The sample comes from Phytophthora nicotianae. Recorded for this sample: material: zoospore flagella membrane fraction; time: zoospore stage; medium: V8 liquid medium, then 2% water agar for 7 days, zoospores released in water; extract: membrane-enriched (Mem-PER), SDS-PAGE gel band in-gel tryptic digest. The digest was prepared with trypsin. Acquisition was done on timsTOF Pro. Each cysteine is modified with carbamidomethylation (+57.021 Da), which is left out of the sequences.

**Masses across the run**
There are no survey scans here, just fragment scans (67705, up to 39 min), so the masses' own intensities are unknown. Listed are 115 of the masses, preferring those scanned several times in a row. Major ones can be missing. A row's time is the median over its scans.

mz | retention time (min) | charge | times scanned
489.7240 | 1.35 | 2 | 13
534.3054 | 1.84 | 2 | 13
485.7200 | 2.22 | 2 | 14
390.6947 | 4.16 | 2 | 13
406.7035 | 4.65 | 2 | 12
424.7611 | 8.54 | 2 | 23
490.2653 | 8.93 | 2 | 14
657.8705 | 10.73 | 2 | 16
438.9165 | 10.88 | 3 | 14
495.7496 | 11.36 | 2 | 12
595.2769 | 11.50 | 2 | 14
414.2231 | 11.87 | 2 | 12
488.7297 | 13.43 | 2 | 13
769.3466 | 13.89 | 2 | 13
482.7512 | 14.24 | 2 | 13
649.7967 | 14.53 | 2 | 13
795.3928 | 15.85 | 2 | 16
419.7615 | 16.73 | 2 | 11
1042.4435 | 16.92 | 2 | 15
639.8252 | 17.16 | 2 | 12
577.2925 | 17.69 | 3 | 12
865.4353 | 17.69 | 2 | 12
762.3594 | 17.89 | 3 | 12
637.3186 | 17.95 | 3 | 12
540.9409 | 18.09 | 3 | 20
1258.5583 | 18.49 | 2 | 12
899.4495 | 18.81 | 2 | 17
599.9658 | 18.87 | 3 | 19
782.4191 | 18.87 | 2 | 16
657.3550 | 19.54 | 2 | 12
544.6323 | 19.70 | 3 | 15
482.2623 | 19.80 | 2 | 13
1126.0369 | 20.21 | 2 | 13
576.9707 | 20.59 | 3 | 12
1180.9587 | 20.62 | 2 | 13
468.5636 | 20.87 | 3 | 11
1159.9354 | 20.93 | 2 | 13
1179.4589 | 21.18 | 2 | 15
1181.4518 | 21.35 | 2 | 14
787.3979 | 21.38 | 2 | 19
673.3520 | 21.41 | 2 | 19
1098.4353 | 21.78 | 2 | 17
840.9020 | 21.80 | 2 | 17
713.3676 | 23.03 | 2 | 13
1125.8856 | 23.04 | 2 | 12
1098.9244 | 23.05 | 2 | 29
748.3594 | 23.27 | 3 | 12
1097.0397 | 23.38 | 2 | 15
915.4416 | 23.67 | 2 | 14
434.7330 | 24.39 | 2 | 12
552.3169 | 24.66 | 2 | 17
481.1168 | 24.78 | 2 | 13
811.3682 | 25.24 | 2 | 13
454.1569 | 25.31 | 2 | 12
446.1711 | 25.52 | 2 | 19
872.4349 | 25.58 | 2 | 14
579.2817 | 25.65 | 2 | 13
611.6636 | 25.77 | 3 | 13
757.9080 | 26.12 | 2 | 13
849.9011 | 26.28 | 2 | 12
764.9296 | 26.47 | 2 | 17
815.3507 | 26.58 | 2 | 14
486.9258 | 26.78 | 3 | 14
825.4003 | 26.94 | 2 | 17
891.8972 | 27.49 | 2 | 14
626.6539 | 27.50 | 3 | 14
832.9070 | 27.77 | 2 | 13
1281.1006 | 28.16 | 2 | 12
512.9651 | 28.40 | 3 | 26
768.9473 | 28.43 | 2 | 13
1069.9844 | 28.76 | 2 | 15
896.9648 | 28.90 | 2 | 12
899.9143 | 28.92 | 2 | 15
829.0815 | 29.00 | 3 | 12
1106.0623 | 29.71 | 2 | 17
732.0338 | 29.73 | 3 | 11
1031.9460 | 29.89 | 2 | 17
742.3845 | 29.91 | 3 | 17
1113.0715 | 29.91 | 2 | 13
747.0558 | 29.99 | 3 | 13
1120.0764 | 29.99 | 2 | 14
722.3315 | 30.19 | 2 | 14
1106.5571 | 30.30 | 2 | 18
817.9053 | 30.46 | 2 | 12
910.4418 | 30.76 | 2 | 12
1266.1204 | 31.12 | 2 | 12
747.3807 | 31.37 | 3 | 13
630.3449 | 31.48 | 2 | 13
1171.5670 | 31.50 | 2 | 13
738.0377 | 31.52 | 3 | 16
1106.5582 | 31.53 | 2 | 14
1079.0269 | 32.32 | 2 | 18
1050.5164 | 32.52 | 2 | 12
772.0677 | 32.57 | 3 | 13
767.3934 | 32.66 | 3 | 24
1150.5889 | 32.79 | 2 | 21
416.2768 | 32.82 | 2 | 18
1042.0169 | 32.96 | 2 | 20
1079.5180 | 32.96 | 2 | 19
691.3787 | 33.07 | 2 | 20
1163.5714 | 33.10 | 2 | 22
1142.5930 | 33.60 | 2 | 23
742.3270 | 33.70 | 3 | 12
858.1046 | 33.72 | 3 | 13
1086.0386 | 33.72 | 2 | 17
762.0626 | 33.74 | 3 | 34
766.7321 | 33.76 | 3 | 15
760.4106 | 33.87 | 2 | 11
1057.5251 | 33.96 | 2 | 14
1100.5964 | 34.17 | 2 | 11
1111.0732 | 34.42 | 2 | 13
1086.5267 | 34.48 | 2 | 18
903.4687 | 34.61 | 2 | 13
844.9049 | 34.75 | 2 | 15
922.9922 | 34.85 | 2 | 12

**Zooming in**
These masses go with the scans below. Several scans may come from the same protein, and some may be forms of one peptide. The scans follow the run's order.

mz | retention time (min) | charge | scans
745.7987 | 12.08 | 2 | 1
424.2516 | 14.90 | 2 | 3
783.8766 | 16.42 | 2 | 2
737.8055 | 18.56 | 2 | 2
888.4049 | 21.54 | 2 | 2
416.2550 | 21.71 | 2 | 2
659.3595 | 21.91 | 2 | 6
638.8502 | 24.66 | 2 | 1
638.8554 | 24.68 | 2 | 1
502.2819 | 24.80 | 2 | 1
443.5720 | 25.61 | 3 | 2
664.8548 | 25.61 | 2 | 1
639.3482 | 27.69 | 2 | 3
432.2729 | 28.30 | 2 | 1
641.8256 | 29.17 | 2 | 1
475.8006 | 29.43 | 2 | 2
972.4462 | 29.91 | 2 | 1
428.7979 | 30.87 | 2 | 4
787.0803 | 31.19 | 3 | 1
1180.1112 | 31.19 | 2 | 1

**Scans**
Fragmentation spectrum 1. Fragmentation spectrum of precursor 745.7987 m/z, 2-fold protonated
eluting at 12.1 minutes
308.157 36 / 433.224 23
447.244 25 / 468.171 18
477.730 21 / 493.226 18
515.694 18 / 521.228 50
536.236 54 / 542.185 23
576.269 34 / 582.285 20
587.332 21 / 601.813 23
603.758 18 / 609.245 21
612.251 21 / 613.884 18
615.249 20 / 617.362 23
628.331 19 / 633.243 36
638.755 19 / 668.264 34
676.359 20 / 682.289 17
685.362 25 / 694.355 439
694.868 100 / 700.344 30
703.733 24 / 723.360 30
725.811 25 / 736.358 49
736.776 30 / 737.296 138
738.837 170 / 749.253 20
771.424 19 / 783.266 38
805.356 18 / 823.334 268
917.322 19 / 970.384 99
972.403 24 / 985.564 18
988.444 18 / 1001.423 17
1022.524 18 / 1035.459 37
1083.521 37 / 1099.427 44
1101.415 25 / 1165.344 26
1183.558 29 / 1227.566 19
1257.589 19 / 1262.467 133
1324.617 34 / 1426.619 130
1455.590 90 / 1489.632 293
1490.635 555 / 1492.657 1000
Sequences that fit: {"DLYEM[+15.9949]CSEGNTR": "90%"}
From: Glutathione S-transferase omega protein (AM587_10011724, A0A0W8C706)
Peak annotations:
308.157 36 = unassigned / 433.224 23 = unassigned
447.244 25 = unassigned / 468.171 18 = unassigned
477.730 21 = unassigned / 493.226 18 = unassigned
515.694 18 = unassigned / 521.228 50 = b4
536.236 54 = unassigned / 542.185 23 = unassigned
576.269 34 = y5 / 582.285 20 = unassigned
587.332 21 = unassigned / 601.813 23 = unassigned
603.758 18 = unassigned / 609.245 21 = unassigned
612.251 21 = unassigned / 613.884 18 = unassigned
615.249 20 = unassigned / 617.362 23 = unassigned
628.331 19 = unassigned / 633.243 36 = unassigned
638.755 19 = unassigned / 668.264 34 = b5
676.359 20 = unassigned / 682.289 17 = unassigned
685.362 25 = unassigned / 694.355 439 = unassigned
694.868 100 = unassigned / 700.344 30 = unassigned
703.733 24 = unassigned / 723.360 30 = unassigned
725.811 25 = unassigned / 736.358 49 = unassigned
736.776 30 = unassigned / 737.296 138 = parent-NH3^2
738.837 170 = unassigned / 749.253 20 = unassigned
771.424 19 = unassigned / 783.266 38 = unassigned
805.356 18 = unassigned / 823.334 268 = y7
917.322 19 = unassigned / 970.384 99 = y8
972.403 24 = unassigned / 985.564 18 = unassigned
988.444 18 = unassigned / 1001.423 17 = unassigned
1022.524 18 = unassigned / 1035.459 37 = unassigned
1083.521 37 = unassigned / 1099.427 44 = y9
1101.415 25 = b9 / 1165.344 26 = unassigned
1183.558 29 = unassigned / 1227.566 19 = unassigned
1257.589 19 = unassigned / 1262.467 133 = y10
1324.617 34 = unassigned / 1426.619 130 = unassigned
1455.590 90 = unassigned / 1489.632 293 = unassigned
1490.635 555 = unassigned / 1492.657 1000 = unassigned

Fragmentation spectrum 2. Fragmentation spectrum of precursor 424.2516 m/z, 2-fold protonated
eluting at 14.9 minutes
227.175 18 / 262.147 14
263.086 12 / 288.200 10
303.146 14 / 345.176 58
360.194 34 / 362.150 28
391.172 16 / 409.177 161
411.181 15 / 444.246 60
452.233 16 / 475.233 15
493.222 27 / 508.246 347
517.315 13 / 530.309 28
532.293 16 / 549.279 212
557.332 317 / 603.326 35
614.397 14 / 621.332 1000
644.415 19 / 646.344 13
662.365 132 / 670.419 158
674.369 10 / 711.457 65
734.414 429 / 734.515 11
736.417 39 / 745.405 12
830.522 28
Sequences that fit: {"IIIVM[+15.9949]DK": "95%"}
From: subtilisin (L916_12644, W2IM78)
Peak annotations:
227.175 18 = b2 / 262.147 14 = unassigned
263.086 12 = unassigned / 288.200 10 = unassigned
303.146 14 = unassigned / 345.176 58 = y3-CH4SO
360.194 34 = internal-IVM[+15.9949] / 362.150 28 = unassigned
391.172 16 = unassigned / 409.177 161 = y3
411.181 15 = unassigned / 444.246 60 = y4-CH4SO
452.233 16 = unassigned / 475.233 15 = unassigned
493.222 27 = unassigned / 508.246 347 = y4
517.315 13 = unassigned / 530.309 28 = unassigned
532.293 16 = unassigned / 549.279 212 = unassigned
557.332 317 = y5-CH4SO / 603.326 35 = y5-H2O
614.397 14 = unassigned / 621.332 1000 = y5
644.415 19 = unassigned / 646.344 13 = unassigned
662.365 132 = unassigned / 670.419 158 = y6-CH4SO
674.369 10 = unassigned / 711.457 65 = unassigned
734.414 429 = y6 / 734.515 11 = unassigned
736.417 39 = unassigned / 745.405 12 = unassigned
830.522 28 = unassigned

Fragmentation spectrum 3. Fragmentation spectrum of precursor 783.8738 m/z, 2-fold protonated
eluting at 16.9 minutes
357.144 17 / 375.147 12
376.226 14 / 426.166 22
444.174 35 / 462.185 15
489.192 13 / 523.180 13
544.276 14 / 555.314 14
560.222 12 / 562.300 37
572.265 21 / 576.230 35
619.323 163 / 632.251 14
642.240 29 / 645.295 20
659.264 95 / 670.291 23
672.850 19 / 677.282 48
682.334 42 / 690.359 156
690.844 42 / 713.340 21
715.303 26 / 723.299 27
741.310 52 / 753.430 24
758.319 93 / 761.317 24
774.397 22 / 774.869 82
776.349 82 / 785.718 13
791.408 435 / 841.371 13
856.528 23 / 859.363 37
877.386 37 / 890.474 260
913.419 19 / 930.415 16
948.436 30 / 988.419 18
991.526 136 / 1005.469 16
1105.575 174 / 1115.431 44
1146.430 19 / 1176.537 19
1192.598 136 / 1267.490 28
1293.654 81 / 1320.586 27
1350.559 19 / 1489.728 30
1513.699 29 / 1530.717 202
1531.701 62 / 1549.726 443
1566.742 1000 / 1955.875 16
Sequences that fit: {"ADSTSNTVTAGWGATK": "99%"}
From: subtilisin (L916_12644, W2IM78)
Peak annotations:
357.144 17 = b4-H2O / 375.147 12 = b4
376.226 14 = y4 / 426.166 22 = unassigned
444.174 35 = b5-H2O / 462.185 15 = b5
489.192 13 = unassigned / 523.180 13 = unassigned
544.276 14 = y11-H2O^2 / 555.314 14 = unassigned
560.222 12 = unassigned / 562.300 37 = y5
572.265 21 = unassigned / 576.230 35 = b6
619.323 163 = y6 / 632.251 14 = unassigned
642.240 29 = unassigned / 645.295 20 = unassigned
659.264 95 = b7-H2O / 670.291 23 = unassigned
672.850 19 = unassigned / 677.282 48 = b7
682.334 42 = y14-NH3^2 / 690.359 156 = y7
690.844 42 = y14^2 / 713.340 21 = unassigned
715.303 26 = unassigned / 723.299 27 = unassigned
741.310 52 = unassigned / 753.430 24 = unassigned
758.319 93 = unassigned / 761.317 24 = unassigned
774.397 22 = unassigned / 774.869 82 = parent-H2O^2
776.349 82 = b8 / 785.718 13 = unassigned
791.408 435 = y8 / 841.371 13 = unassigned
856.528 23 = unassigned / 859.363 37 = unassigned
877.386 37 = b9 / 890.474 260 = y9
913.419 19 = unassigned / 930.415 16 = b10-H2O
948.436 30 = b10 / 988.419 18 = b11-NH3
991.526 136 = y10 / 1005.469 16 = unassigned
1105.575 174 = y11 / 1115.431 44 = unassigned
1146.430 19 = unassigned / 1176.537 19 = unassigned
1192.598 136 = y12 / 1267.490 28 = unassigned
1293.654 81 = y13 / 1320.586 27 = unassigned
1350.559 19 = unassigned / 1489.728 30 = unassigned
1513.699 29 = unassigned / 1530.717 202 = unassigned
1531.701 62 = unassigned / 1549.726 443 = unassigned
1566.742 1000 = parent / 1955.875 16 = unassigned

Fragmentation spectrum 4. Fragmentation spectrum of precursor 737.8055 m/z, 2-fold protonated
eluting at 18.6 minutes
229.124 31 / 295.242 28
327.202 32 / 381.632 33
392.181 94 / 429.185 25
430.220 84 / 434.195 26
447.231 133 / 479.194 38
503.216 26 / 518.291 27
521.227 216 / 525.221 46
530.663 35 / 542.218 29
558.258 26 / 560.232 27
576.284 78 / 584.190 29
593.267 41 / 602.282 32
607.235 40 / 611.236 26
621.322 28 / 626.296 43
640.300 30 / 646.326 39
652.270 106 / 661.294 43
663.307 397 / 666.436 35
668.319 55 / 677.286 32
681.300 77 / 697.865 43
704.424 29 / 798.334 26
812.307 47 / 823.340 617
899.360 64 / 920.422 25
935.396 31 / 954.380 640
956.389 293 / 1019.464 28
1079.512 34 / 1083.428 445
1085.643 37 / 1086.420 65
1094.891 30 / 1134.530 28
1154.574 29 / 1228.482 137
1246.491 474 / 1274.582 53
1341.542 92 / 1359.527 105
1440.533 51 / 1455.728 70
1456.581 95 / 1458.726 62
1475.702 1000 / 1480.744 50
Against scan 1, this peptide measures about 15.99 Da lighter. The peaks in common include that scan's b4 and y7. Moved by the same mass: scan 1's b5 to 652.270, y8 to 954.380, y9 to 1083.428, y10 to 1246.491.
Sequences that fit: {"DLYEMCSEGNTR": "99%"}
From: Glutathione S-transferase omega protein (AM587_10011724, A0A0W8C706)
Peak annotations:
229.124 31 = b2 / 295.242 28 = unassigned
327.202 32 = unassigned / 381.632 33 = unassigned
392.181 94 = b3 / 429.185 25 = unassigned
430.220 84 = unassigned / 434.195 26 = unassigned
447.231 133 = y4 / 479.194 38 = unassigned
503.216 26 = b4-H2O / 518.291 27 = unassigned
521.227 216 = b4 / 525.221 46 = unassigned
530.663 35 = unassigned / 542.218 29 = y9^2
558.258 26 = y5-H2O / 560.232 27 = unassigned
576.284 78 = y5 / 584.190 29 = internal-YEMC
593.267 41 = unassigned / 602.282 32 = unassigned
607.235 40 = unassigned / 611.236 26 = unassigned
621.322 28 = unassigned / 626.296 43 = unassigned
640.300 30 = unassigned / 646.326 39 = unassigned
652.270 106 = b5 / 661.294 43 = unassigned
663.307 397 = y6 / 666.436 35 = unassigned
668.319 55 = unassigned / 677.286 32 = unassigned
681.300 77 = unassigned / 697.865 43 = unassigned
704.424 29 = unassigned / 798.334 26 = unassigned
812.307 47 = b6 / 823.340 617 = y7
899.360 64 = unassigned / 920.422 25 = unassigned
935.396 31 = unassigned / 954.380 640 = y8
956.389 293 = unassigned / 1019.464 28 = unassigned
1079.512 34 = unassigned / 1083.428 445 = y9
1085.643 37 = unassigned / 1086.420 65 = unassigned
1094.891 30 = unassigned / 1134.530 28 = unassigned
1154.574 29 = unassigned / 1228.482 137 = y10-H2O
1246.491 474 = y10 / 1274.582 53 = unassigned
1341.542 92 = y11-H2O / 1359.527 105 = unassigned
1440.533 51 = unassigned / 1455.728 70 = unassigned
1456.581 95 = unassigned / 1458.726 62 = unassigned
1475.702 1000 = unassigned / 1480.744 50 = unassigned

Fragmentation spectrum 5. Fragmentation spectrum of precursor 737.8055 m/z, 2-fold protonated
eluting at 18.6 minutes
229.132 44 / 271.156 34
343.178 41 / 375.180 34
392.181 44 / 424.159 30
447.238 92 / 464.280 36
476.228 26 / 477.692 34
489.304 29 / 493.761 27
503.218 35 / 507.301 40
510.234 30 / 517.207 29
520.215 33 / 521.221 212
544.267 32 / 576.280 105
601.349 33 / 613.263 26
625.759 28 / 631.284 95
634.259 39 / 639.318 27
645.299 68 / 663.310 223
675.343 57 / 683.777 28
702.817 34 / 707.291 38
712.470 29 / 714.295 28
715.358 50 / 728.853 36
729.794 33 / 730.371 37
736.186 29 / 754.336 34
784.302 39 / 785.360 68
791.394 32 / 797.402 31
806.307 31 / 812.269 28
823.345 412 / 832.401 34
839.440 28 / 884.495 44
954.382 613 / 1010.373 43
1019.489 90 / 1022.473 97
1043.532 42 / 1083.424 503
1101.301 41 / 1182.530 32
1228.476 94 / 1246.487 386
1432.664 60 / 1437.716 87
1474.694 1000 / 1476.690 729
The same precursor as scan 4 and at about the same time. Recurring here: that scan's b4, y4, y5, y6, y7, y8, y9 and y10.
Sequences that fit: {"DLYEMCSEGNTR": "99%"}
From: Glutathione S-transferase omega protein (AM587_10011724, A0A0W8C706)
Peak annotations:
229.132 44 = unassigned / 271.156 34 = unassigned
343.178 41 = unassigned / 375.180 34 = unassigned
392.181 44 = b3 / 424.159 30 = internal-YEM
447.238 92 = y4 / 464.280 36 = unassigned
476.228 26 = unassigned / 477.692 34 = y8^2
489.304 29 = unassigned / 493.761 27 = unassigned
503.218 35 = b4-H2O / 507.301 40 = unassigned
510.234 30 = unassigned / 517.207 29 = unassigned
520.215 33 = unassigned / 521.221 212 = b4
544.267 32 = unassigned / 576.280 105 = y5
601.349 33 = unassigned / 613.263 26 = unassigned
625.759 28 = unassigned / 631.284 95 = unassigned
634.259 39 = b5-H2O / 639.318 27 = unassigned
645.299 68 = y6-H2O / 663.310 223 = y6
675.343 57 = unassigned / 683.777 28 = unassigned
702.817 34 = unassigned / 707.291 38 = unassigned
712.470 29 = unassigned / 714.295 28 = unassigned
715.358 50 = unassigned / 728.853 36 = unassigned
729.794 33 = unassigned / 730.371 37 = unassigned
736.186 29 = unassigned / 754.336 34 = unassigned
784.302 39 = unassigned / 785.360 68 = unassigned
791.394 32 = unassigned / 797.402 31 = unassigned
806.307 31 = y7-NH3 / 812.269 28 = unassigned
823.345 412 = y7 / 832.401 34 = unassigned
839.440 28 = unassigned / 884.495 44 = unassigned
954.382 613 = y8 / 1010.373 43 = b8-H2O
1019.489 90 = unassigned / 1022.473 97 = unassigned
1043.532 42 = unassigned / 1083.424 503 = y9
1101.301 41 = unassigned / 1182.530 32 = unassigned
1228.476 94 = y10-H2O / 1246.487 386 = y10
1432.664 60 = unassigned / 1437.716 87 = unassigned
1474.694 1000 = unassigned / 1476.690 729 = unassigned

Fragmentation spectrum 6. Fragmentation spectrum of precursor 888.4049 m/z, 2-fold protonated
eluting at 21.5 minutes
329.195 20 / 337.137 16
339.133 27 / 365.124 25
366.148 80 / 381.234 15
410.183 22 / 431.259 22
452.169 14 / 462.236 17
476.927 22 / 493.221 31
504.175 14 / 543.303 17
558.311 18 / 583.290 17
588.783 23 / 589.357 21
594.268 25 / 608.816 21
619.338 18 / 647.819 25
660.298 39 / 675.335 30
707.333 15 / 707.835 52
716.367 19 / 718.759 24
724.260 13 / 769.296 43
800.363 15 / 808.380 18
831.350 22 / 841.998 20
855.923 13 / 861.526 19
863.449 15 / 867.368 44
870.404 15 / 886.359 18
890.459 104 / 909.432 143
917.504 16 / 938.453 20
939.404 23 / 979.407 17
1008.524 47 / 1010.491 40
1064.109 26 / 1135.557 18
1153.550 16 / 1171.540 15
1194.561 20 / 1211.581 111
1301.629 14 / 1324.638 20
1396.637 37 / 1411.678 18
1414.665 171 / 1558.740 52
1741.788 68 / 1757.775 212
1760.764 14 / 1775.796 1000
Sequences that fit: {"CGFSSTQVAYDEAVNK": "90%"}
From: Glutathione S-transferase omega protein (AM587_10011724, A0A0W8C706)
Peak annotations:
329.195 20 = unassigned / 337.137 16 = a3
339.133 27 = unassigned / 365.124 25 = b3
366.148 80 = unassigned / 381.234 15 = unassigned
410.183 22 = unassigned / 431.259 22 = y4
452.169 14 = unassigned / 462.236 17 = unassigned
476.927 22 = unassigned / 493.221 31 = unassigned
504.175 14 = unassigned / 543.303 17 = unassigned
558.311 18 = unassigned / 583.290 17 = unassigned
588.783 23 = unassigned / 589.357 21 = unassigned
594.268 25 = unassigned / 608.816 21 = unassigned
619.338 18 = unassigned / 647.819 25 = unassigned
660.298 39 = unassigned / 675.335 30 = y6
707.333 15 = unassigned / 707.835 52 = unassigned
716.367 19 = unassigned / 718.759 24 = unassigned
724.260 13 = unassigned / 769.296 43 = unassigned
800.363 15 = unassigned / 808.380 18 = y15^2
831.350 22 = unassigned / 841.998 20 = unassigned
855.923 13 = unassigned / 861.526 19 = unassigned
863.449 15 = unassigned / 867.368 44 = b8
870.404 15 = unassigned / 886.359 18 = unassigned
890.459 104 = unassigned / 909.432 143 = y8
917.504 16 = unassigned / 938.453 20 = unassigned
939.404 23 = unassigned / 979.407 17 = unassigned
1008.524 47 = unassigned / 1010.491 40 = unassigned
1064.109 26 = unassigned / 1135.557 18 = unassigned
1153.550 16 = unassigned / 1171.540 15 = unassigned
1194.561 20 = unassigned / 1211.581 111 = unassigned
1301.629 14 = unassigned / 1324.638 20 = y12
1396.637 37 = unassigned / 1411.678 18 = y13
1414.665 171 = unassigned / 1558.740 52 = y14
1741.788 68 = unassigned / 1757.775 212 = unassigned
1760.764 14 = unassigned / 1775.796 1000 = parent

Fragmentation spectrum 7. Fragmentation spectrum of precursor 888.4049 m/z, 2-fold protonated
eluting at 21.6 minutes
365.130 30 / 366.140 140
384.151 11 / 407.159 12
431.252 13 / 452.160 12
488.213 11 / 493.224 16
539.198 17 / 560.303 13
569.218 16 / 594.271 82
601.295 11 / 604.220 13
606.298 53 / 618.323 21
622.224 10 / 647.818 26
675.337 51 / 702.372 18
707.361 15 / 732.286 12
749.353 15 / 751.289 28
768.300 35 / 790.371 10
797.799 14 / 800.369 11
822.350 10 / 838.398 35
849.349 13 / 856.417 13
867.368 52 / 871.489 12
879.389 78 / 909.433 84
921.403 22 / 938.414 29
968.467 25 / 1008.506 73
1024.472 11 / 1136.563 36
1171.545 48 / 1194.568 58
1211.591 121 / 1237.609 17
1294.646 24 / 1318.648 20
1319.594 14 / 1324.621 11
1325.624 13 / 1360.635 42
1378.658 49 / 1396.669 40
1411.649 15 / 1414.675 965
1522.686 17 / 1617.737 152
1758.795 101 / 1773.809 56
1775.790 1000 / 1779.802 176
The same precursor as scan 6 and at about the same time. Shared peaks include that scan's b3, b8, y6, y8, y12 and y13.
Sequences that fit: {"CGFSSTQVAYDEAVNK": "90%"}
From: Glutathione S-transferase omega protein (AM587_10011724, A0A0W8C706)
Peak annotations:
365.130 30 = b3 / 366.140 140 = unassigned
384.151 11 = unassigned / 407.159 12 = unassigned
431.252 13 = unassigned / 452.160 12 = b4
488.213 11 = unassigned / 493.224 16 = unassigned
539.198 17 = b5 / 560.303 13 = y5
569.218 16 = unassigned / 594.271 82 = unassigned
601.295 11 = unassigned / 604.220 13 = unassigned
606.298 53 = unassigned / 618.323 21 = unassigned
622.224 10 = b6-H2O / 647.818 26 = unassigned
675.337 51 = y6 / 702.372 18 = unassigned
707.361 15 = unassigned / 732.286 12 = unassigned
749.353 15 = unassigned / 751.289 28 = unassigned
768.300 35 = b7 / 790.371 10 = unassigned
797.799 14 = unassigned / 800.369 11 = unassigned
822.350 10 = unassigned / 838.398 35 = y7
849.349 13 = b8-H2O / 856.417 13 = unassigned
867.368 52 = b8 / 871.489 12 = unassigned
879.389 78 = parent-H2O^2 / 909.433 84 = y8
921.403 22 = unassigned / 938.414 29 = b9
968.467 25 = unassigned / 1008.506 73 = y9
1024.472 11 = unassigned / 1136.563 36 = y10
1171.545 48 = unassigned / 1194.568 58 = unassigned
1211.591 121 = unassigned / 1237.609 17 = y11
1294.646 24 = unassigned / 1318.648 20 = unassigned
1319.594 14 = unassigned / 1324.621 11 = y12
1325.624 13 = y12+i / 1360.635 42 = unassigned
1378.658 49 = unassigned / 1396.669 40 = unassigned
1411.649 15 = y13 / 1414.675 965 = unassigned
1522.686 17 = unassigned / 1617.737 152 = unassigned
1758.795 101 = unassigned / 1773.809 56 = unassigned
1775.790 1000 = parent / 1779.802 176 = unassigned

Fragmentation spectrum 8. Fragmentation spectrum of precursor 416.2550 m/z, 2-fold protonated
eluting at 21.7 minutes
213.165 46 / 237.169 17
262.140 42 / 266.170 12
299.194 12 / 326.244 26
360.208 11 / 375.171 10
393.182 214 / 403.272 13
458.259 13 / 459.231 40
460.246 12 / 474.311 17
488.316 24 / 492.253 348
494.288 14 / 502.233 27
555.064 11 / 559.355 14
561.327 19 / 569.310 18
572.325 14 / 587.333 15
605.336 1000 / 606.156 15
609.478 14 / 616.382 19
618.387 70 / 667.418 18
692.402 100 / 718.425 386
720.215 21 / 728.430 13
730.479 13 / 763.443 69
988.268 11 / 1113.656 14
Relative to scan 2, this peptide measures about 15.99 Da lighter. Shifted by that mass: scan 2's y3 to 393.182, y4 to 492.253, y5 to 605.336, y6 to 718.425.
Sequences that fit: {"IIIVMDK": "98%"}
From: subtilisin (L916_12644, W2IM78)
Peak annotations:
213.165 46 = unassigned / 237.169 17 = unassigned
262.140 42 = y2 / 266.170 12 = unassigned
299.194 12 = unassigned / 326.244 26 = internal-IIV
360.208 11 = unassigned / 375.171 10 = y3-H2O
393.182 214 = y3 / 403.272 13 = unassigned
458.259 13 = unassigned / 459.231 40 = internal-IVMD
460.246 12 = unassigned / 474.311 17 = unassigned
488.316 24 = unassigned / 492.253 348 = y4
494.288 14 = unassigned / 502.233 27 = unassigned
555.064 11 = unassigned / 559.355 14 = unassigned
561.327 19 = unassigned / 569.310 18 = unassigned
572.325 14 = unassigned / 587.333 15 = y5-H2O
605.336 1000 = y5 / 606.156 15 = unassigned
609.478 14 = unassigned / 616.382 19 = unassigned
618.387 70 = unassigned / 667.418 18 = unassigned
692.402 100 = unassigned / 718.425 386 = y6
720.215 21 = unassigned / 728.430 13 = unassigned
730.479 13 = unassigned / 763.443 69 = unassigned
988.268 11 = unassigned / 1113.656 14 = unassigned

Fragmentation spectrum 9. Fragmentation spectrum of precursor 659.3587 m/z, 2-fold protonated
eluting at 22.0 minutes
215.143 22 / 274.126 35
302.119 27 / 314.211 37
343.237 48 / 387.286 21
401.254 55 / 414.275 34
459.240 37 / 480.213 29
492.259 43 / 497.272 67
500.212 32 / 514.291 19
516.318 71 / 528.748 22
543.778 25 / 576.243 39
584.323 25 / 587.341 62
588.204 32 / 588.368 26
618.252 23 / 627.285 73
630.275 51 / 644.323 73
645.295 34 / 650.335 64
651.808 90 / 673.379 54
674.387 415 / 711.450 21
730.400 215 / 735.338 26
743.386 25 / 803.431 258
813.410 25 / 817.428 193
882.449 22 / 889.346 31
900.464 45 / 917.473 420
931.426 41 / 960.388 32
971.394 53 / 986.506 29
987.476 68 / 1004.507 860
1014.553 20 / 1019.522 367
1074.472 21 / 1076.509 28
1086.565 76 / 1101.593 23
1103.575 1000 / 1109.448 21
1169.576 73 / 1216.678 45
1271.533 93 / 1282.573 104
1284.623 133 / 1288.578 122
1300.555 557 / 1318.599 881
Sequences that fit: {"TIVSNESADIIR": "99%"}
From: Glutathione S-transferase omega protein (AM587_10011724, A0A0W8C706)
Peak annotations:
215.143 22 = b2 / 274.126 35 = unassigned
302.119 27 = unassigned / 314.211 37 = b3
343.237 48 = unassigned / 387.286 21 = unassigned
401.254 55 = unassigned / 414.275 34 = unassigned
459.240 37 = y8^2 / 480.213 29 = unassigned
492.259 43 = unassigned / 497.272 67 = b5-H2O
500.212 32 = unassigned / 514.291 19 = unassigned
516.318 71 = y4 / 528.748 22 = unassigned
543.778 25 = y10-NH3^2 / 576.243 39 = unassigned
584.323 25 = unassigned / 587.341 62 = unassigned
588.204 32 = unassigned / 588.368 26 = unassigned
618.252 23 = unassigned / 627.285 73 = unassigned
630.275 51 = unassigned / 644.323 73 = b6
645.295 34 = unassigned / 650.335 64 = unassigned
651.808 90 = unassigned / 673.379 54 = unassigned
674.387 415 = y6 / 711.450 21 = unassigned
730.400 215 = unassigned / 735.338 26 = unassigned
743.386 25 = unassigned / 803.431 258 = y7
813.410 25 = unassigned / 817.428 193 = unassigned
882.449 22 = unassigned / 889.346 31 = unassigned
900.464 45 = unassigned / 917.473 420 = y8
931.426 41 = unassigned / 960.388 32 = unassigned
971.394 53 = unassigned / 986.506 29 = unassigned
987.476 68 = y9-NH3 / 1004.507 860 = y9
1014.553 20 = unassigned / 1019.522 367 = unassigned
1074.472 21 = unassigned / 1076.509 28 = unassigned
1086.565 76 = unassigned / 1101.593 23 = unassigned
1103.575 1000 = y10 / 1109.448 21 = unassigned
1169.576 73 = unassigned / 1216.678 45 = unassigned
1271.533 93 = unassigned / 1282.573 104 = unassigned
1284.623 133 = unassigned / 1288.578 122 = unassigned
1300.555 557 = unassigned / 1318.599 881 = unassigned

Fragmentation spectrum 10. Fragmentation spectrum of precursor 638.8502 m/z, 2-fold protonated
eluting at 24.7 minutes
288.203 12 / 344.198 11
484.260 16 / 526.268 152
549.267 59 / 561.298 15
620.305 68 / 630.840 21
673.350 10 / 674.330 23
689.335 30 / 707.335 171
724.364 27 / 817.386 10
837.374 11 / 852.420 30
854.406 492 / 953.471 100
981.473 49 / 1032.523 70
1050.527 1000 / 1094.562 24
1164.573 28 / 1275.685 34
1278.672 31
Sequences that fit: {"IIPVFSAGNSGSK": "99%"}
From: subtilisin (L916_12644, W2IM78)
Peak annotations:
288.203 12 = unassigned / 344.198 11 = internal-PVF
484.260 16 = unassigned / 526.268 152 = unassigned
549.267 59 = y6 / 561.298 15 = unassigned
620.305 68 = y7 / 630.840 21 = unassigned
673.350 10 = unassigned / 674.330 23 = unassigned
689.335 30 = unassigned / 707.335 171 = y8
724.364 27 = unassigned / 817.386 10 = unassigned
837.374 11 = y9-NH3 / 852.420 30 = unassigned
854.406 492 = y9 / 953.471 100 = y10
981.473 49 = unassigned / 1032.523 70 = y11-H2O
1050.527 1000 = y11 / 1094.562 24 = unassigned
1164.573 28 = unassigned / 1275.685 34 = unassigned
1278.672 31 = unassigned

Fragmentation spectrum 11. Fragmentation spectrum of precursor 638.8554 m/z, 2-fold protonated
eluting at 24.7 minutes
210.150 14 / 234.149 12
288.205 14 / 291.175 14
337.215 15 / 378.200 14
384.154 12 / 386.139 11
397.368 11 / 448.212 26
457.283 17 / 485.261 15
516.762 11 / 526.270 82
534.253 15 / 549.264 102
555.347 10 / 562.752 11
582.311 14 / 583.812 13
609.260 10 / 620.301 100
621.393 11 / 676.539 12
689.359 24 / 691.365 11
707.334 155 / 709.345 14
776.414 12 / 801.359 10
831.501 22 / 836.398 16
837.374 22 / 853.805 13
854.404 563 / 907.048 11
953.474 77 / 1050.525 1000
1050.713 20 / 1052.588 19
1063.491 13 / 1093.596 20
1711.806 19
The same precursor as scan 10 and at about the same time. The peaks in common include scan 10's y6, y7, y8, y9, y10 and y11.
Sequences that fit: {"IIPVFSAGNSGSK": "99%"}
From: subtilisin (L916_12644, W2IM78)
Peak annotations:
210.150 14 = unassigned / 234.149 12 = y2
288.205 14 = unassigned / 291.175 14 = unassigned
337.215 15 = unassigned / 378.200 14 = y4
384.154 12 = unassigned / 386.139 11 = unassigned
397.368 11 = unassigned / 448.212 26 = unassigned
457.283 17 = internal-IPVF / 485.261 15 = unassigned
516.762 11 = y11-H2O^2 / 526.270 82 = unassigned
534.253 15 = unassigned / 549.264 102 = y6
555.347 10 = unassigned / 562.752 11 = unassigned
582.311 14 = y12^2 / 583.812 13 = unassigned
609.260 10 = unassigned / 620.301 100 = y7
621.393 11 = unassigned / 676.539 12 = unassigned
689.359 24 = unassigned / 691.365 11 = unassigned
707.334 155 = y8 / 709.345 14 = unassigned
776.414 12 = unassigned / 801.359 10 = unassigned
831.501 22 = unassigned / 836.398 16 = y9-H2O
837.374 22 = y9-NH3 / 853.805 13 = unassigned
854.404 563 = y9 / 907.048 11 = unassigned
953.474 77 = y10 / 1050.525 1000 = y11
1050.713 20 = unassigned / 1052.588 19 = unassigned
1063.491 13 = unassigned / 1093.596 20 = unassigned
1711.806 19 = unassigned

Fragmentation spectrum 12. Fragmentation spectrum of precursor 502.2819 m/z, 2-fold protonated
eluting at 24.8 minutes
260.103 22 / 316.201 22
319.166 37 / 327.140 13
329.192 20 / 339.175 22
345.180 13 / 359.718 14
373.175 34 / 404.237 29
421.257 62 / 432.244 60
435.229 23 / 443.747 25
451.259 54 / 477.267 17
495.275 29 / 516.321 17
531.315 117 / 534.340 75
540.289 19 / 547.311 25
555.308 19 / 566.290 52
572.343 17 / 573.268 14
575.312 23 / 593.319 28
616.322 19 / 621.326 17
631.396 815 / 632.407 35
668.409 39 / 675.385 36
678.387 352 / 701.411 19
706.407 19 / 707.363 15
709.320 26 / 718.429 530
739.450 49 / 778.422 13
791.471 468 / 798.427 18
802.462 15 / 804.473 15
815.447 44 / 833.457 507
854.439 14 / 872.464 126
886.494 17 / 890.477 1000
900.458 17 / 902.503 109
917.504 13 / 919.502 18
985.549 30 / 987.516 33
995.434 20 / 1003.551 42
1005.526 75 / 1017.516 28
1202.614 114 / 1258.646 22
Sequences that fit: {"LGDSPIFVR": "99%"}
From: DOMON domain-containing protein (L917_09687, W2L5C3)
Peak annotations:
260.103 22 = unassigned / 316.201 22 = y5^2
319.166 37 = unassigned / 327.140 13 = unassigned
329.192 20 = unassigned / 339.175 22 = unassigned
345.180 13 = a4 / 359.718 14 = y6^2
373.175 34 = b4 / 404.237 29 = unassigned
421.257 62 = y3 / 432.244 60 = unassigned
435.229 23 = unassigned / 443.747 25 = unassigned
451.259 54 = unassigned / 477.267 17 = unassigned
495.275 29 = unassigned / 516.321 17 = unassigned
531.315 117 = unassigned / 534.340 75 = y4
540.289 19 = unassigned / 547.311 25 = unassigned
555.308 19 = unassigned / 566.290 52 = unassigned
572.343 17 = unassigned / 573.268 14 = unassigned
575.312 23 = unassigned / 593.319 28 = unassigned
616.322 19 = unassigned / 621.326 17 = unassigned
631.396 815 = y5 / 632.407 35 = unassigned
668.409 39 = unassigned / 675.385 36 = unassigned
678.387 352 = unassigned / 701.411 19 = unassigned
706.407 19 = unassigned / 707.363 15 = unassigned
709.320 26 = unassigned / 718.429 530 = y6
739.450 49 = unassigned / 778.422 13 = unassigned
791.471 468 = unassigned / 798.427 18 = unassigned
802.462 15 = unassigned / 804.473 15 = unassigned
815.447 44 = y7-H2O / 833.457 507 = y7
854.439 14 = unassigned / 872.464 126 = y8-H2O
886.494 17 = unassigned / 890.477 1000 = y8
900.458 17 = unassigned / 902.503 109 = unassigned
917.504 13 = unassigned / 919.502 18 = unassigned
985.549 30 = unassigned / 987.516 33 = unassigned
995.434 20 = unassigned / 1003.551 42 = unassigned
1005.526 75 = unassigned / 1017.516 28 = unassigned
1202.614 114 = unassigned / 1258.646 22 = unassigned

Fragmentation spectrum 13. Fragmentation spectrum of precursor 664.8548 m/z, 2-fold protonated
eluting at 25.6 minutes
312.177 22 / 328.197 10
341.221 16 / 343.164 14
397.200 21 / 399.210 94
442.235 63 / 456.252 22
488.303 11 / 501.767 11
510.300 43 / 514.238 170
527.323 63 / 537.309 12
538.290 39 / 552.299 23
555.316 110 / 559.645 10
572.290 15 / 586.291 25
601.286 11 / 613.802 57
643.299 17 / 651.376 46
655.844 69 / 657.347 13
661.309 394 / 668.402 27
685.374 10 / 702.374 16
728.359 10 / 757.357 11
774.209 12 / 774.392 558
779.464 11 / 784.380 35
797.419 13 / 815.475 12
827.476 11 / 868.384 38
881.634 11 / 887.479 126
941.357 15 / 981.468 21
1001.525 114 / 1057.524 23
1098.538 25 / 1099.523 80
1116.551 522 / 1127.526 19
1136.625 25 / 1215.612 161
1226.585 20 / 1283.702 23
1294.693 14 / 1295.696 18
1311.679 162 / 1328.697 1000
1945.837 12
Sequences that fit: {"IVDNLLFDSHR": "99%"}
From: subtilisin (L916_12644, W2IM78)
Peak annotations:
312.177 22 = y2 / 328.197 10 = unassigned
341.221 16 = internal-NLL / 343.164 14 = internal-DNL
397.200 21 = unassigned / 399.210 94 = y3
442.235 63 = b4 / 456.252 22 = unassigned
488.303 11 = unassigned / 501.767 11 = unassigned
510.300 43 = unassigned / 514.238 170 = y4
527.323 63 = a5 / 537.309 12 = b5-H2O
538.290 39 = b5-NH3 / 552.299 23 = unassigned
555.316 110 = b5 / 559.645 10 = unassigned
572.290 15 = unassigned / 586.291 25 = unassigned
601.286 11 = unassigned / 613.802 57 = unassigned
643.299 17 = y5-H2O / 651.376 46 = b6-NH3
655.844 69 = parent-H2O^2 / 657.347 13 = unassigned
661.309 394 = y5 / 668.402 27 = b6
685.374 10 = unassigned / 702.374 16 = unassigned
728.359 10 = unassigned / 757.357 11 = y6-NH3
774.209 12 = unassigned / 774.392 558 = y6
779.464 11 = unassigned / 784.380 35 = unassigned
797.419 13 = unassigned / 815.475 12 = b7
827.476 11 = unassigned / 868.384 38 = unassigned
881.634 11 = unassigned / 887.479 126 = y7
941.357 15 = unassigned / 981.468 21 = unassigned
1001.525 114 = y8 / 1057.524 23 = unassigned
1098.538 25 = y9-H2O / 1099.523 80 = y9-NH3
1116.551 522 = y9 / 1127.526 19 = unassigned
1136.625 25 = unassigned / 1215.612 161 = y10
1226.585 20 = unassigned / 1283.702 23 = unassigned
1294.693 14 = unassigned / 1295.696 18 = unassigned
1311.679 162 = unassigned / 1328.697 1000 = parent
1945.837 12 = unassigned

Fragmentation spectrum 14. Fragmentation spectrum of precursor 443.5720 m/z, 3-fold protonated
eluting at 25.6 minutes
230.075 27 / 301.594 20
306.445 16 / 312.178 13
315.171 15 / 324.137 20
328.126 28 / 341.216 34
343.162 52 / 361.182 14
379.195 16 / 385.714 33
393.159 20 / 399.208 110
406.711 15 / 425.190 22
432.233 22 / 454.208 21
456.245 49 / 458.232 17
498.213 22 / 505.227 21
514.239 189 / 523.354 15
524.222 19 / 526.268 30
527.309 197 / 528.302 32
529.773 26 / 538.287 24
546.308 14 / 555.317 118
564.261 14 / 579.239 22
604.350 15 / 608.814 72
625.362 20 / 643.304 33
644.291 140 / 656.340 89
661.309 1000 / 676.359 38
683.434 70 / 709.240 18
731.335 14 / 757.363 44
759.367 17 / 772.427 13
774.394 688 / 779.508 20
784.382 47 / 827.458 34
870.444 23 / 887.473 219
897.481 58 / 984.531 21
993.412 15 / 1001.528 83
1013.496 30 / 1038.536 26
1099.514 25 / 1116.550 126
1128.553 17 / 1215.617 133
Same neutral mass as scan 13, in a different charge state and at about the same time. Recurring here: scan 13's y3, y4, y5, y6, y7, y8, y9 and y10.
Sequences that fit: {"IVDNLLFDSHR": "99%"}
From: subtilisin (L916_12644, W2IM78)
Peak annotations:
230.075 27 = unassigned / 301.594 20 = unassigned
306.445 16 = unassigned / 312.178 13 = y2
315.171 15 = unassigned / 324.137 20 = unassigned
328.126 28 = unassigned / 341.216 34 = unassigned
343.162 52 = internal-DNL / 361.182 14 = unassigned
379.195 16 = unassigned / 385.714 33 = unassigned
393.159 20 = unassigned / 399.208 110 = y3
406.711 15 = unassigned / 425.190 22 = unassigned
432.233 22 = unassigned / 454.208 21 = unassigned
456.245 49 = internal-DNLL / 458.232 17 = unassigned
498.213 22 = unassigned / 505.227 21 = unassigned
514.239 189 = y4 / 523.354 15 = unassigned
524.222 19 = unassigned / 526.268 30 = unassigned
527.309 197 = unassigned / 528.302 32 = unassigned
529.773 26 = unassigned / 538.287 24 = b5-NH3
546.308 14 = unassigned / 555.317 118 = b5
564.261 14 = unassigned / 579.239 22 = unassigned
604.350 15 = unassigned / 608.814 72 = unassigned
625.362 20 = unassigned / 643.304 33 = y5-H2O
644.291 140 = unassigned / 656.340 89 = unassigned
661.309 1000 = y5 / 676.359 38 = unassigned
683.434 70 = unassigned / 709.240 18 = unassigned
731.335 14 = unassigned / 757.363 44 = y6-NH3
759.367 17 = unassigned / 772.427 13 = unassigned
774.394 688 = y6 / 779.508 20 = unassigned
784.382 47 = unassigned / 827.458 34 = unassigned
870.444 23 = y7-NH3 / 887.473 219 = y7
897.481 58 = unassigned / 984.531 21 = unassigned
993.412 15 = unassigned / 1001.528 83 = y8
1013.496 30 = unassigned / 1038.536 26 = unassigned
1099.514 25 = y9-NH3 / 1116.550 126 = y9
1128.553 17 = unassigned / 1215.617 133 = y10

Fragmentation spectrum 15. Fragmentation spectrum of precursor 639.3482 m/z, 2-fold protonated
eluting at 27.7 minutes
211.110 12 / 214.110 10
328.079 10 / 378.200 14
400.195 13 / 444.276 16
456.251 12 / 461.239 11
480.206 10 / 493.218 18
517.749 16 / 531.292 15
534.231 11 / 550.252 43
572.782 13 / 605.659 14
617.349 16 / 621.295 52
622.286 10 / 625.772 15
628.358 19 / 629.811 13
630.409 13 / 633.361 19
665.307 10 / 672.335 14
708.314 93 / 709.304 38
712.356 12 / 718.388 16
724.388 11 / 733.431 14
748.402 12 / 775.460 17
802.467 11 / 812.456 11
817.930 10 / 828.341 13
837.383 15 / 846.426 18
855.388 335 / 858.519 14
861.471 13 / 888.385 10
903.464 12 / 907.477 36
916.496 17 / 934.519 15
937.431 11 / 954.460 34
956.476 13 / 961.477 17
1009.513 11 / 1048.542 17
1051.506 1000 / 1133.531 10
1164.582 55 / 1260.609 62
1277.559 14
Compared with scan 11, this peptide measures about 0.99 Da heavier. Shared peaks include that scan's y4. Shifted by that mass: scan 11's y6 to 550.252, y7 to 621.295, y8 to 708.314, y9 to 855.388, y10 to 954.460.
Sequences that fit: {"IIPVFSAGN[+0.9840]SGSK": "98%"}
From: subtilisin (L916_12644, W2IM78)
Peak annotations:
211.110 12 = unassigned / 214.110 10 = unassigned
328.079 10 = unassigned / 378.200 14 = y4
400.195 13 = unassigned / 444.276 16 = unassigned
456.251 12 = unassigned / 461.239 11 = unassigned
480.206 10 = unassigned / 493.218 18 = y5
517.749 16 = y11-NH3^2 / 531.292 15 = unassigned
534.231 11 = unassigned / 550.252 43 = y6
572.782 13 = unassigned / 605.659 14 = unassigned
617.349 16 = unassigned / 621.295 52 = y7
622.286 10 = unassigned / 625.772 15 = unassigned
628.358 19 = unassigned / 629.811 13 = unassigned
630.409 13 = unassigned / 633.361 19 = unassigned
665.307 10 = unassigned / 672.335 14 = unassigned
708.314 93 = y8 / 709.304 38 = unassigned
712.356 12 = unassigned / 718.388 16 = unassigned
724.388 11 = unassigned / 733.431 14 = unassigned
748.402 12 = unassigned / 775.460 17 = unassigned
802.467 11 = unassigned / 812.456 11 = unassigned
817.930 10 = unassigned / 828.341 13 = unassigned
837.383 15 = y9-H2O / 846.426 18 = unassigned
855.388 335 = y9 / 858.519 14 = unassigned
861.471 13 = unassigned / 888.385 10 = unassigned
903.464 12 = unassigned / 907.477 36 = unassigned
916.496 17 = unassigned / 934.519 15 = unassigned
937.431 11 = y10-NH3 / 954.460 34 = y10
956.476 13 = unassigned / 961.477 17 = unassigned
1009.513 11 = unassigned / 1048.542 17 = unassigned
1051.506 1000 = y11 / 1133.531 10 = unassigned
1164.582 55 = y12 / 1260.609 62 = unassigned
1277.559 14 = unassigned

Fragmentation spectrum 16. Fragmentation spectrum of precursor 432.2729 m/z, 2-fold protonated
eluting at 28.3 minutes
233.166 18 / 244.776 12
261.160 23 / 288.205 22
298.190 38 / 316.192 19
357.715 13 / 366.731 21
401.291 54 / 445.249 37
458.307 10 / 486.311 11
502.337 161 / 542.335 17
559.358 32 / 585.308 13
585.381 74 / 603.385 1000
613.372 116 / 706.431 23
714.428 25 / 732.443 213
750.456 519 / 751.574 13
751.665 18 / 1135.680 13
Sequences that fit: {"LFTTLIR": "99%"}
From: Glutathione S-transferase omega protein (AM587_10011724, A0A0W8C706)
Peak annotations:
233.166 18 = a2 / 244.776 12 = unassigned
261.160 23 = b2 / 288.205 22 = y2
298.190 38 = unassigned / 316.192 19 = unassigned
357.715 13 = unassigned / 366.731 21 = unassigned
401.291 54 = y3 / 445.249 37 = b4-H2O
458.307 10 = unassigned / 486.311 11 = unassigned
502.337 161 = y4 / 542.335 17 = unassigned
559.358 32 = unassigned / 585.308 13 = unassigned
585.381 74 = y5-H2O / 603.385 1000 = y5
613.372 116 = unassigned / 706.431 23 = unassigned
714.428 25 = unassigned / 732.443 213 = y6-H2O
750.456 519 = y6 / 751.574 13 = unassigned
751.665 18 = unassigned / 1135.680 13 = unassigned

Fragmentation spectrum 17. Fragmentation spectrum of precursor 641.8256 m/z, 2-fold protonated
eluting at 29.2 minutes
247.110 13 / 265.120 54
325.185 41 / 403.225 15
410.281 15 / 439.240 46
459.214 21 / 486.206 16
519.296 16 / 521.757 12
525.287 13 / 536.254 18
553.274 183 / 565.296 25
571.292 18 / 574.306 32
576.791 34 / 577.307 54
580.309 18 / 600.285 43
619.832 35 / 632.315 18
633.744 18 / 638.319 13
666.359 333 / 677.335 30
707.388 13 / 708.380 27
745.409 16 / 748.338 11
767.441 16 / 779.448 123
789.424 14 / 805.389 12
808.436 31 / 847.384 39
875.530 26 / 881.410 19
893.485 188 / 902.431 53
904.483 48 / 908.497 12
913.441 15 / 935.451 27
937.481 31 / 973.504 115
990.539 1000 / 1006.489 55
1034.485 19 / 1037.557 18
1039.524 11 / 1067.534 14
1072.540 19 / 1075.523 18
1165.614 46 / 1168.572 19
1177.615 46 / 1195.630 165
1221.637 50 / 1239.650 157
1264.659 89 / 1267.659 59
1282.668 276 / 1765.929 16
Sequences that fit: {"EYPNLLNYTR": "99%"}
From: Glutathione S-transferase omega protein (AM587_10011724, A0A0W8C706)
Peak annotations:
247.110 13 = unassigned / 265.120 54 = a2
325.185 41 = internal-PNL / 403.225 15 = unassigned
410.281 15 = unassigned / 439.240 46 = unassigned
459.214 21 = unassigned / 486.206 16 = unassigned
519.296 16 = unassigned / 521.757 12 = unassigned
525.287 13 = unassigned / 536.254 18 = unassigned
553.274 183 = y4 / 565.296 25 = unassigned
571.292 18 = unassigned / 574.306 32 = unassigned
576.791 34 = unassigned / 577.307 54 = y9^2
580.309 18 = unassigned / 600.285 43 = unassigned
619.832 35 = unassigned / 632.315 18 = unassigned
633.744 18 = unassigned / 638.319 13 = unassigned
666.359 333 = y5 / 677.335 30 = unassigned
707.388 13 = unassigned / 708.380 27 = unassigned
745.409 16 = unassigned / 748.338 11 = unassigned
767.441 16 = unassigned / 779.448 123 = y6
789.424 14 = unassigned / 805.389 12 = unassigned
808.436 31 = unassigned / 847.384 39 = unassigned
875.530 26 = unassigned / 881.410 19 = unassigned
893.485 188 = y7 / 902.431 53 = unassigned
904.483 48 = unassigned / 908.497 12 = unassigned
913.441 15 = unassigned / 935.451 27 = unassigned
937.481 31 = unassigned / 973.504 115 = y8-NH3
990.539 1000 = y8 / 1006.489 55 = unassigned
1034.485 19 = unassigned / 1037.557 18 = unassigned
1039.524 11 = unassigned / 1067.534 14 = unassigned
1072.540 19 = unassigned / 1075.523 18 = unassigned
1165.614 46 = unassigned / 1168.572 19 = unassigned
1177.615 46 = unassigned / 1195.630 165 = unassigned
1221.637 50 = unassigned / 1239.650 157 = unassigned
1264.659 89 = unassigned / 1267.659 59 = unassigned
1282.668 276 = unassigned / 1765.929 16 = unassigned

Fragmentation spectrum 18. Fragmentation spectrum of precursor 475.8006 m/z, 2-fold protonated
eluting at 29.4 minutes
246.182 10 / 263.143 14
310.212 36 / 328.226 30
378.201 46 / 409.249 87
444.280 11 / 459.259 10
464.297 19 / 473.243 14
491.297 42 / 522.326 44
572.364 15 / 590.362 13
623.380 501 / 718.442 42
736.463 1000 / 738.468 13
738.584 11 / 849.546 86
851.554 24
Sequences that fit: {"TLITLYVK": "99%"}
From: Glutathione S-transferase omega protein (AM587_10011724, A0A0W8C706)
Peak annotations:
246.182 10 = y2 / 263.143 14 = unassigned
310.212 36 = b3-H2O / 328.226 30 = b3
378.201 46 = internal-TLY / 409.249 87 = y3
444.280 11 = unassigned / 459.259 10 = unassigned
464.297 19 = unassigned / 473.243 14 = unassigned
491.297 42 = unassigned / 522.326 44 = y4
572.364 15 = unassigned / 590.362 13 = unassigned
623.380 501 = y5 / 718.442 42 = y6-H2O
736.463 1000 = y6 / 738.468 13 = unassigned
738.584 11 = unassigned / 849.546 86 = y7
851.554 24 = unassigned

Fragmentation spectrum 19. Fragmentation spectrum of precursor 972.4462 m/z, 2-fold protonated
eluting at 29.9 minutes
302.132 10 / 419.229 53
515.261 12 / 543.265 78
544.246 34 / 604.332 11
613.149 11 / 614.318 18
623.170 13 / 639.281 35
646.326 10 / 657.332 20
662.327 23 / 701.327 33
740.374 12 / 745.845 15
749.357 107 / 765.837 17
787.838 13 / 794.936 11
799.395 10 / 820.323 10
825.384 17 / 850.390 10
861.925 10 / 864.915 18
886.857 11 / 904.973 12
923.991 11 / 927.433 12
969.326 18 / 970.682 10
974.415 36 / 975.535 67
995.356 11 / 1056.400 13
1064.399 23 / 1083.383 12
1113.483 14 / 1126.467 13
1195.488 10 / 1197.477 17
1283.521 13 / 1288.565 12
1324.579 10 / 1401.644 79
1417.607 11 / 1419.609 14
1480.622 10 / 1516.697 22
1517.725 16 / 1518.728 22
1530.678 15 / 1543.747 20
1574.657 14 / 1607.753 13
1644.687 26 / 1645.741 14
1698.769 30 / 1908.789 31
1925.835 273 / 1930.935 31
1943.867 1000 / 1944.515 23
Sequences that fit: {"NWIEPNADAEFPAEANR": "30%", "other": "70%"}
From: Glutathione S-transferase omega protein (AM587_10011724, A0A0W8C706), if the peptide is right
Peak annotations:
302.132 10 = unassigned / 419.229 53 = unassigned
515.261 12 = a4 / 543.265 78 = b4
544.246 34 = unassigned / 604.332 11 = unassigned
613.149 11 = unassigned / 614.318 18 = unassigned
623.170 13 = unassigned / 639.281 35 = unassigned
646.326 10 = unassigned / 657.332 20 = y6
662.327 23 = unassigned / 701.327 33 = y13^2
740.374 12 = unassigned / 745.845 15 = unassigned
749.357 107 = unassigned / 765.837 17 = y14^2
787.838 13 = unassigned / 794.936 11 = unassigned
799.395 10 = unassigned / 820.323 10 = unassigned
825.384 17 = b7 / 850.390 10 = unassigned
861.925 10 = unassigned / 864.915 18 = unassigned
886.857 11 = unassigned / 904.973 12 = unassigned
923.991 11 = unassigned / 927.433 12 = unassigned
969.326 18 = unassigned / 970.682 10 = unassigned
974.415 36 = unassigned / 975.535 67 = unassigned
995.356 11 = unassigned / 1056.400 13 = unassigned
1064.399 23 = unassigned / 1083.383 12 = unassigned
1113.483 14 = unassigned / 1126.467 13 = unassigned
1195.488 10 = unassigned / 1197.477 17 = unassigned
1283.521 13 = unassigned / 1288.565 12 = unassigned
1324.579 10 = unassigned / 1401.644 79 = y13
1417.607 11 = unassigned / 1419.609 14 = unassigned
1480.622 10 = unassigned / 1516.697 22 = unassigned
1517.725 16 = unassigned / 1518.728 22 = unassigned
1530.678 15 = y14 / 1543.747 20 = unassigned
1574.657 14 = unassigned / 1607.753 13 = unassigned
1644.687 26 = unassigned / 1645.741 14 = unassigned
1698.769 30 = unassigned / 1908.789 31 = unassigned
1925.835 273 = unassigned / 1930.935 31 = unassigned
1943.867 1000 = unassigned / 1944.515 23 = unassigned

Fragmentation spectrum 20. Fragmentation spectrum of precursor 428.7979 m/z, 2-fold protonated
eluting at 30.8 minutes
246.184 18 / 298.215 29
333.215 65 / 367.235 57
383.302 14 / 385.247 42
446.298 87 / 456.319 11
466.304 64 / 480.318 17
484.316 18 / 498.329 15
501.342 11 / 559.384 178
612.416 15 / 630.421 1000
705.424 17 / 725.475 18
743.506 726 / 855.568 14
Sequences that fit: {"ILALLSVK": "95%"}
From: subtilisin (L916_12644, W2IM78)
Peak annotations:
246.184 18 = y2 / 298.215 29 = b3
333.215 65 = y3 / 367.235 57 = unassigned
383.302 14 = unassigned / 385.247 42 = internal-ALLS
446.298 87 = y4 / 456.319 11 = unassigned
466.304 64 = unassigned / 480.318 17 = unassigned
484.316 18 = unassigned / 498.329 15 = unassigned
501.342 11 = unassigned / 559.384 178 = y5
612.416 15 = y6-H2O / 630.421 1000 = y6
705.424 17 = unassigned / 725.475 18 = unassigned
743.506 726 = y7 / 855.568 14 = unassigned

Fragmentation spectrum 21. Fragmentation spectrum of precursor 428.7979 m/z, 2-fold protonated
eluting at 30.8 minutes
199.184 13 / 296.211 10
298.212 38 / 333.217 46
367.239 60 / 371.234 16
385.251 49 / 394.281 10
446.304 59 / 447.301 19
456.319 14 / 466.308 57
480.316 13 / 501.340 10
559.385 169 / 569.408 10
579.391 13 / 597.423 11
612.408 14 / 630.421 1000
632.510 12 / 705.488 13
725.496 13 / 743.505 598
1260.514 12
Same precursor as scan 20 and at about the same time. Shared peaks include that scan's b3, y3, y4, y5, y6 and y7.
Sequences that fit: {"ILALLSVK": "99%"}
From: subtilisin (L916_12644, W2IM78)
Peak annotations:
199.184 13 = a2 / 296.211 10 = unassigned
298.212 38 = b3 / 333.217 46 = y3
367.239 60 = unassigned / 371.234 16 = unassigned
385.251 49 = unassigned / 394.281 10 = unassigned
446.304 59 = y4 / 447.301 19 = unassigned
456.319 14 = unassigned / 466.308 57 = unassigned
480.316 13 = unassigned / 501.340 10 = unassigned
559.385 169 = y5 / 569.408 10 = unassigned
579.391 13 = unassigned / 597.423 11 = unassigned
612.408 14 = y6-H2O / 630.421 1000 = y6
632.510 12 = unassigned / 705.488 13 = unassigned
725.496 13 = y7-H2O / 743.505 598 = y7
1260.514 12 = unassigned

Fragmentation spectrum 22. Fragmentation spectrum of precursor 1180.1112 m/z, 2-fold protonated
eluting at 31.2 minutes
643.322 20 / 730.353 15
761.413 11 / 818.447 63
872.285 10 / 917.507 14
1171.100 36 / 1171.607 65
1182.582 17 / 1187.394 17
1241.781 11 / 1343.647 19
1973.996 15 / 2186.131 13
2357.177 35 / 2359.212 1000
Sequences that fit: {"ATNVWASGNTGQGVVVGTIDTGVR": "90%"}
From: subtilisin (L916_12644, W2IM78)
Peak annotations:
643.322 20 = b6 / 730.353 15 = b7
761.413 11 = y7 / 818.447 63 = y8
872.285 10 = unassigned / 917.507 14 = y9
1171.100 36 = parent-H2O^2 / 1171.607 65 = parent-NH3^2
1182.582 17 = unassigned / 1187.394 17 = unassigned
1241.781 11 = unassigned / 1343.647 19 = b14
1973.996 15 = y20 / 2186.131 13 = unassigned
2357.177 35 = unassigned / 2359.212 1000 = parent

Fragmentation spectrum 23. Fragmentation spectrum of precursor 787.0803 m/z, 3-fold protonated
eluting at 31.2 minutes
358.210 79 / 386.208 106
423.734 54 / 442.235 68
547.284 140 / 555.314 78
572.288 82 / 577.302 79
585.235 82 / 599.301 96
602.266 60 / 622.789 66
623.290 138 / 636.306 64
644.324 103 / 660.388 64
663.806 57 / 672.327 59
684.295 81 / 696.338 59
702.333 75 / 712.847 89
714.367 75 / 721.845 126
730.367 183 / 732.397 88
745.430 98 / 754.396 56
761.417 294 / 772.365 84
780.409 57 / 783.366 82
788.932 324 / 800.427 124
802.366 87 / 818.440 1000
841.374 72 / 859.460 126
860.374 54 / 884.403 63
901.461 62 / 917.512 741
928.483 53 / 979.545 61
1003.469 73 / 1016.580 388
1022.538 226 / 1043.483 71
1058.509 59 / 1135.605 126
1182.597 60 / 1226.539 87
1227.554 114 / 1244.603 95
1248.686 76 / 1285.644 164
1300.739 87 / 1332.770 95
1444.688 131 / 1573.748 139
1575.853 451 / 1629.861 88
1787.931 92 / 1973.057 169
The same neutral mass as scan 22, at another charge and at about the same time. Recurring here: scan 22's b7, y7, y8 and y9.
Sequences that fit: {"ATNVWASGNTGQGVVVGTIDTGVR": "90%"}
From: subtilisin (L916_12644, W2IM78)
Peak annotations:
358.210 79 = a4 / 386.208 106 = b4
423.734 54 = unassigned / 442.235 68 = unassigned
547.284 140 = y5 / 555.314 78 = unassigned
572.288 82 = b5 / 577.302 79 = unassigned
585.235 82 = unassigned / 599.301 96 = unassigned
602.266 60 = unassigned / 622.789 66 = unassigned
623.290 138 = unassigned / 636.306 64 = unassigned
644.324 103 = unassigned / 660.388 64 = unassigned
663.806 57 = unassigned / 672.327 59 = unassigned
684.295 81 = unassigned / 696.338 59 = unassigned
702.333 75 = unassigned / 712.847 89 = unassigned
714.367 75 = unassigned / 721.845 126 = unassigned
730.367 183 = b7 / 732.397 88 = unassigned
745.430 98 = unassigned / 754.396 56 = unassigned
761.417 294 = y7 / 772.365 84 = unassigned
780.409 57 = unassigned / 783.366 82 = unassigned
788.932 324 = unassigned / 800.427 124 = y8-H2O
802.366 87 = unassigned / 818.440 1000 = y8
841.374 72 = unassigned / 859.460 126 = unassigned
860.374 54 = unassigned / 884.403 63 = b9-NH3
901.461 62 = unassigned / 917.512 741 = y9
928.483 53 = unassigned / 979.545 61 = unassigned
1003.469 73 = unassigned / 1016.580 388 = y10
1022.538 226 = unassigned / 1043.483 71 = unassigned
1058.509 59 = unassigned / 1135.605 126 = y23-H2O^2
1182.597 60 = unassigned / 1226.539 87 = unassigned
1227.554 114 = b13-NH3 / 1244.603 95 = unassigned
1248.686 76 = unassigned / 1285.644 164 = unassigned
1300.739 87 = y13 / 1332.770 95 = unassigned
1444.688 131 = unassigned / 1573.748 139 = unassigned
1575.853 451 = unassigned / 1629.861 88 = y17
1787.931 92 = y19 / 1973.057 169 = unassigned

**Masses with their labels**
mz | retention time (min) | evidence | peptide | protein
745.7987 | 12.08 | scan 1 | DLYEM[+15.9949]CSEGNTR | Glutathione S-transferase omega protein (A0A0W8C706)
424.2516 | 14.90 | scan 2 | IIIVM[+15.9949]DK | subtilisin (W2IM78)
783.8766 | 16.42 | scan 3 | ADSTSNTVTAGWGATK | subtilisin (W2IM78)
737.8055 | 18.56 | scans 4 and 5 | DLYEMCSEGNTR | Glutathione S-transferase omega protein (A0A0W8C706)
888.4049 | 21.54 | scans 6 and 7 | CGFSSTQVAYDEAVNK | Glutathione S-transferase omega protein (A0A0W8C706)
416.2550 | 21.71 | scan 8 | IIIVMDK | subtilisin (W2IM78)
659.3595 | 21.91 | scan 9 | TIVSNESADIIR | Glutathione S-transferase omega protein (A0A0W8C706)
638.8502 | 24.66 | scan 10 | IIPVFSAGNSGSK | subtilisin (W2IM78)
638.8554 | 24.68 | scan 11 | IIPVFSAGNSGSK | subtilisin (W2IM78)
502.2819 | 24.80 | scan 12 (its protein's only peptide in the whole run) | LGDSPIFVR | DOMON domain-containing protein (W2L5C3) (rests on one peptide)
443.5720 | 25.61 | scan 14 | IVDNLLFDSHR | subtilisin (W2IM78)
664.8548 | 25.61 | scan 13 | IVDNLLFDSHR | subtilisin (W2IM78)
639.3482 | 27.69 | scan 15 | IIPVFSAGN[+0.9840]SGSK | subtilisin (W2IM78)
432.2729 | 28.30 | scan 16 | LFTTLIR | Glutathione S-transferase omega protein (A0A0W8C706)
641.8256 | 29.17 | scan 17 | EYPNLLNYTR | Glutathione S-transferase omega protein (A0A0W8C706)
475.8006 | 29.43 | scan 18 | TLITLYVK | Glutathione S-transferase omega protein (A0A0W8C706)
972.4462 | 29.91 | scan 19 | NWIEPNADAEFPAEANR (only a guess) | Glutathione S-transferase omega protein (A0A0W8C706), if the peptide is right
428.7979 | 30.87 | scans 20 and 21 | ILALLSVK | subtilisin (W2IM78)
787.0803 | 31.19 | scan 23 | ATNVWASGNTGQGVVVGTIDTGVR | subtilisin (W2IM78)
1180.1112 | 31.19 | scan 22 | ATNVWASGNTGQGVVVGTIDTGVR | subtilisin (W2IM78)

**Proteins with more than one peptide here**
- Scans 1, 4, 5, 6, 7, 9, 16, 17 and 18: 6 peptides of Glutathione S-transferase omega protein (AM587_10011724, A0A0W8C706). These scans cover residues 55-62, 130-141, 154-165, 208-223, 253-259 and 277-286 of its 354 residues. Scan 19 may belong here too.
- Scans 2, 3, 8, 10, 11, 13, 14, 15, 20, 21, 22 and 23: 6 peptides of subtilisin (L916_12644, W2IM78). These scans cover residues 51-68, 145-152, 169-184, 187-210 and 331-343 of its 486 residues.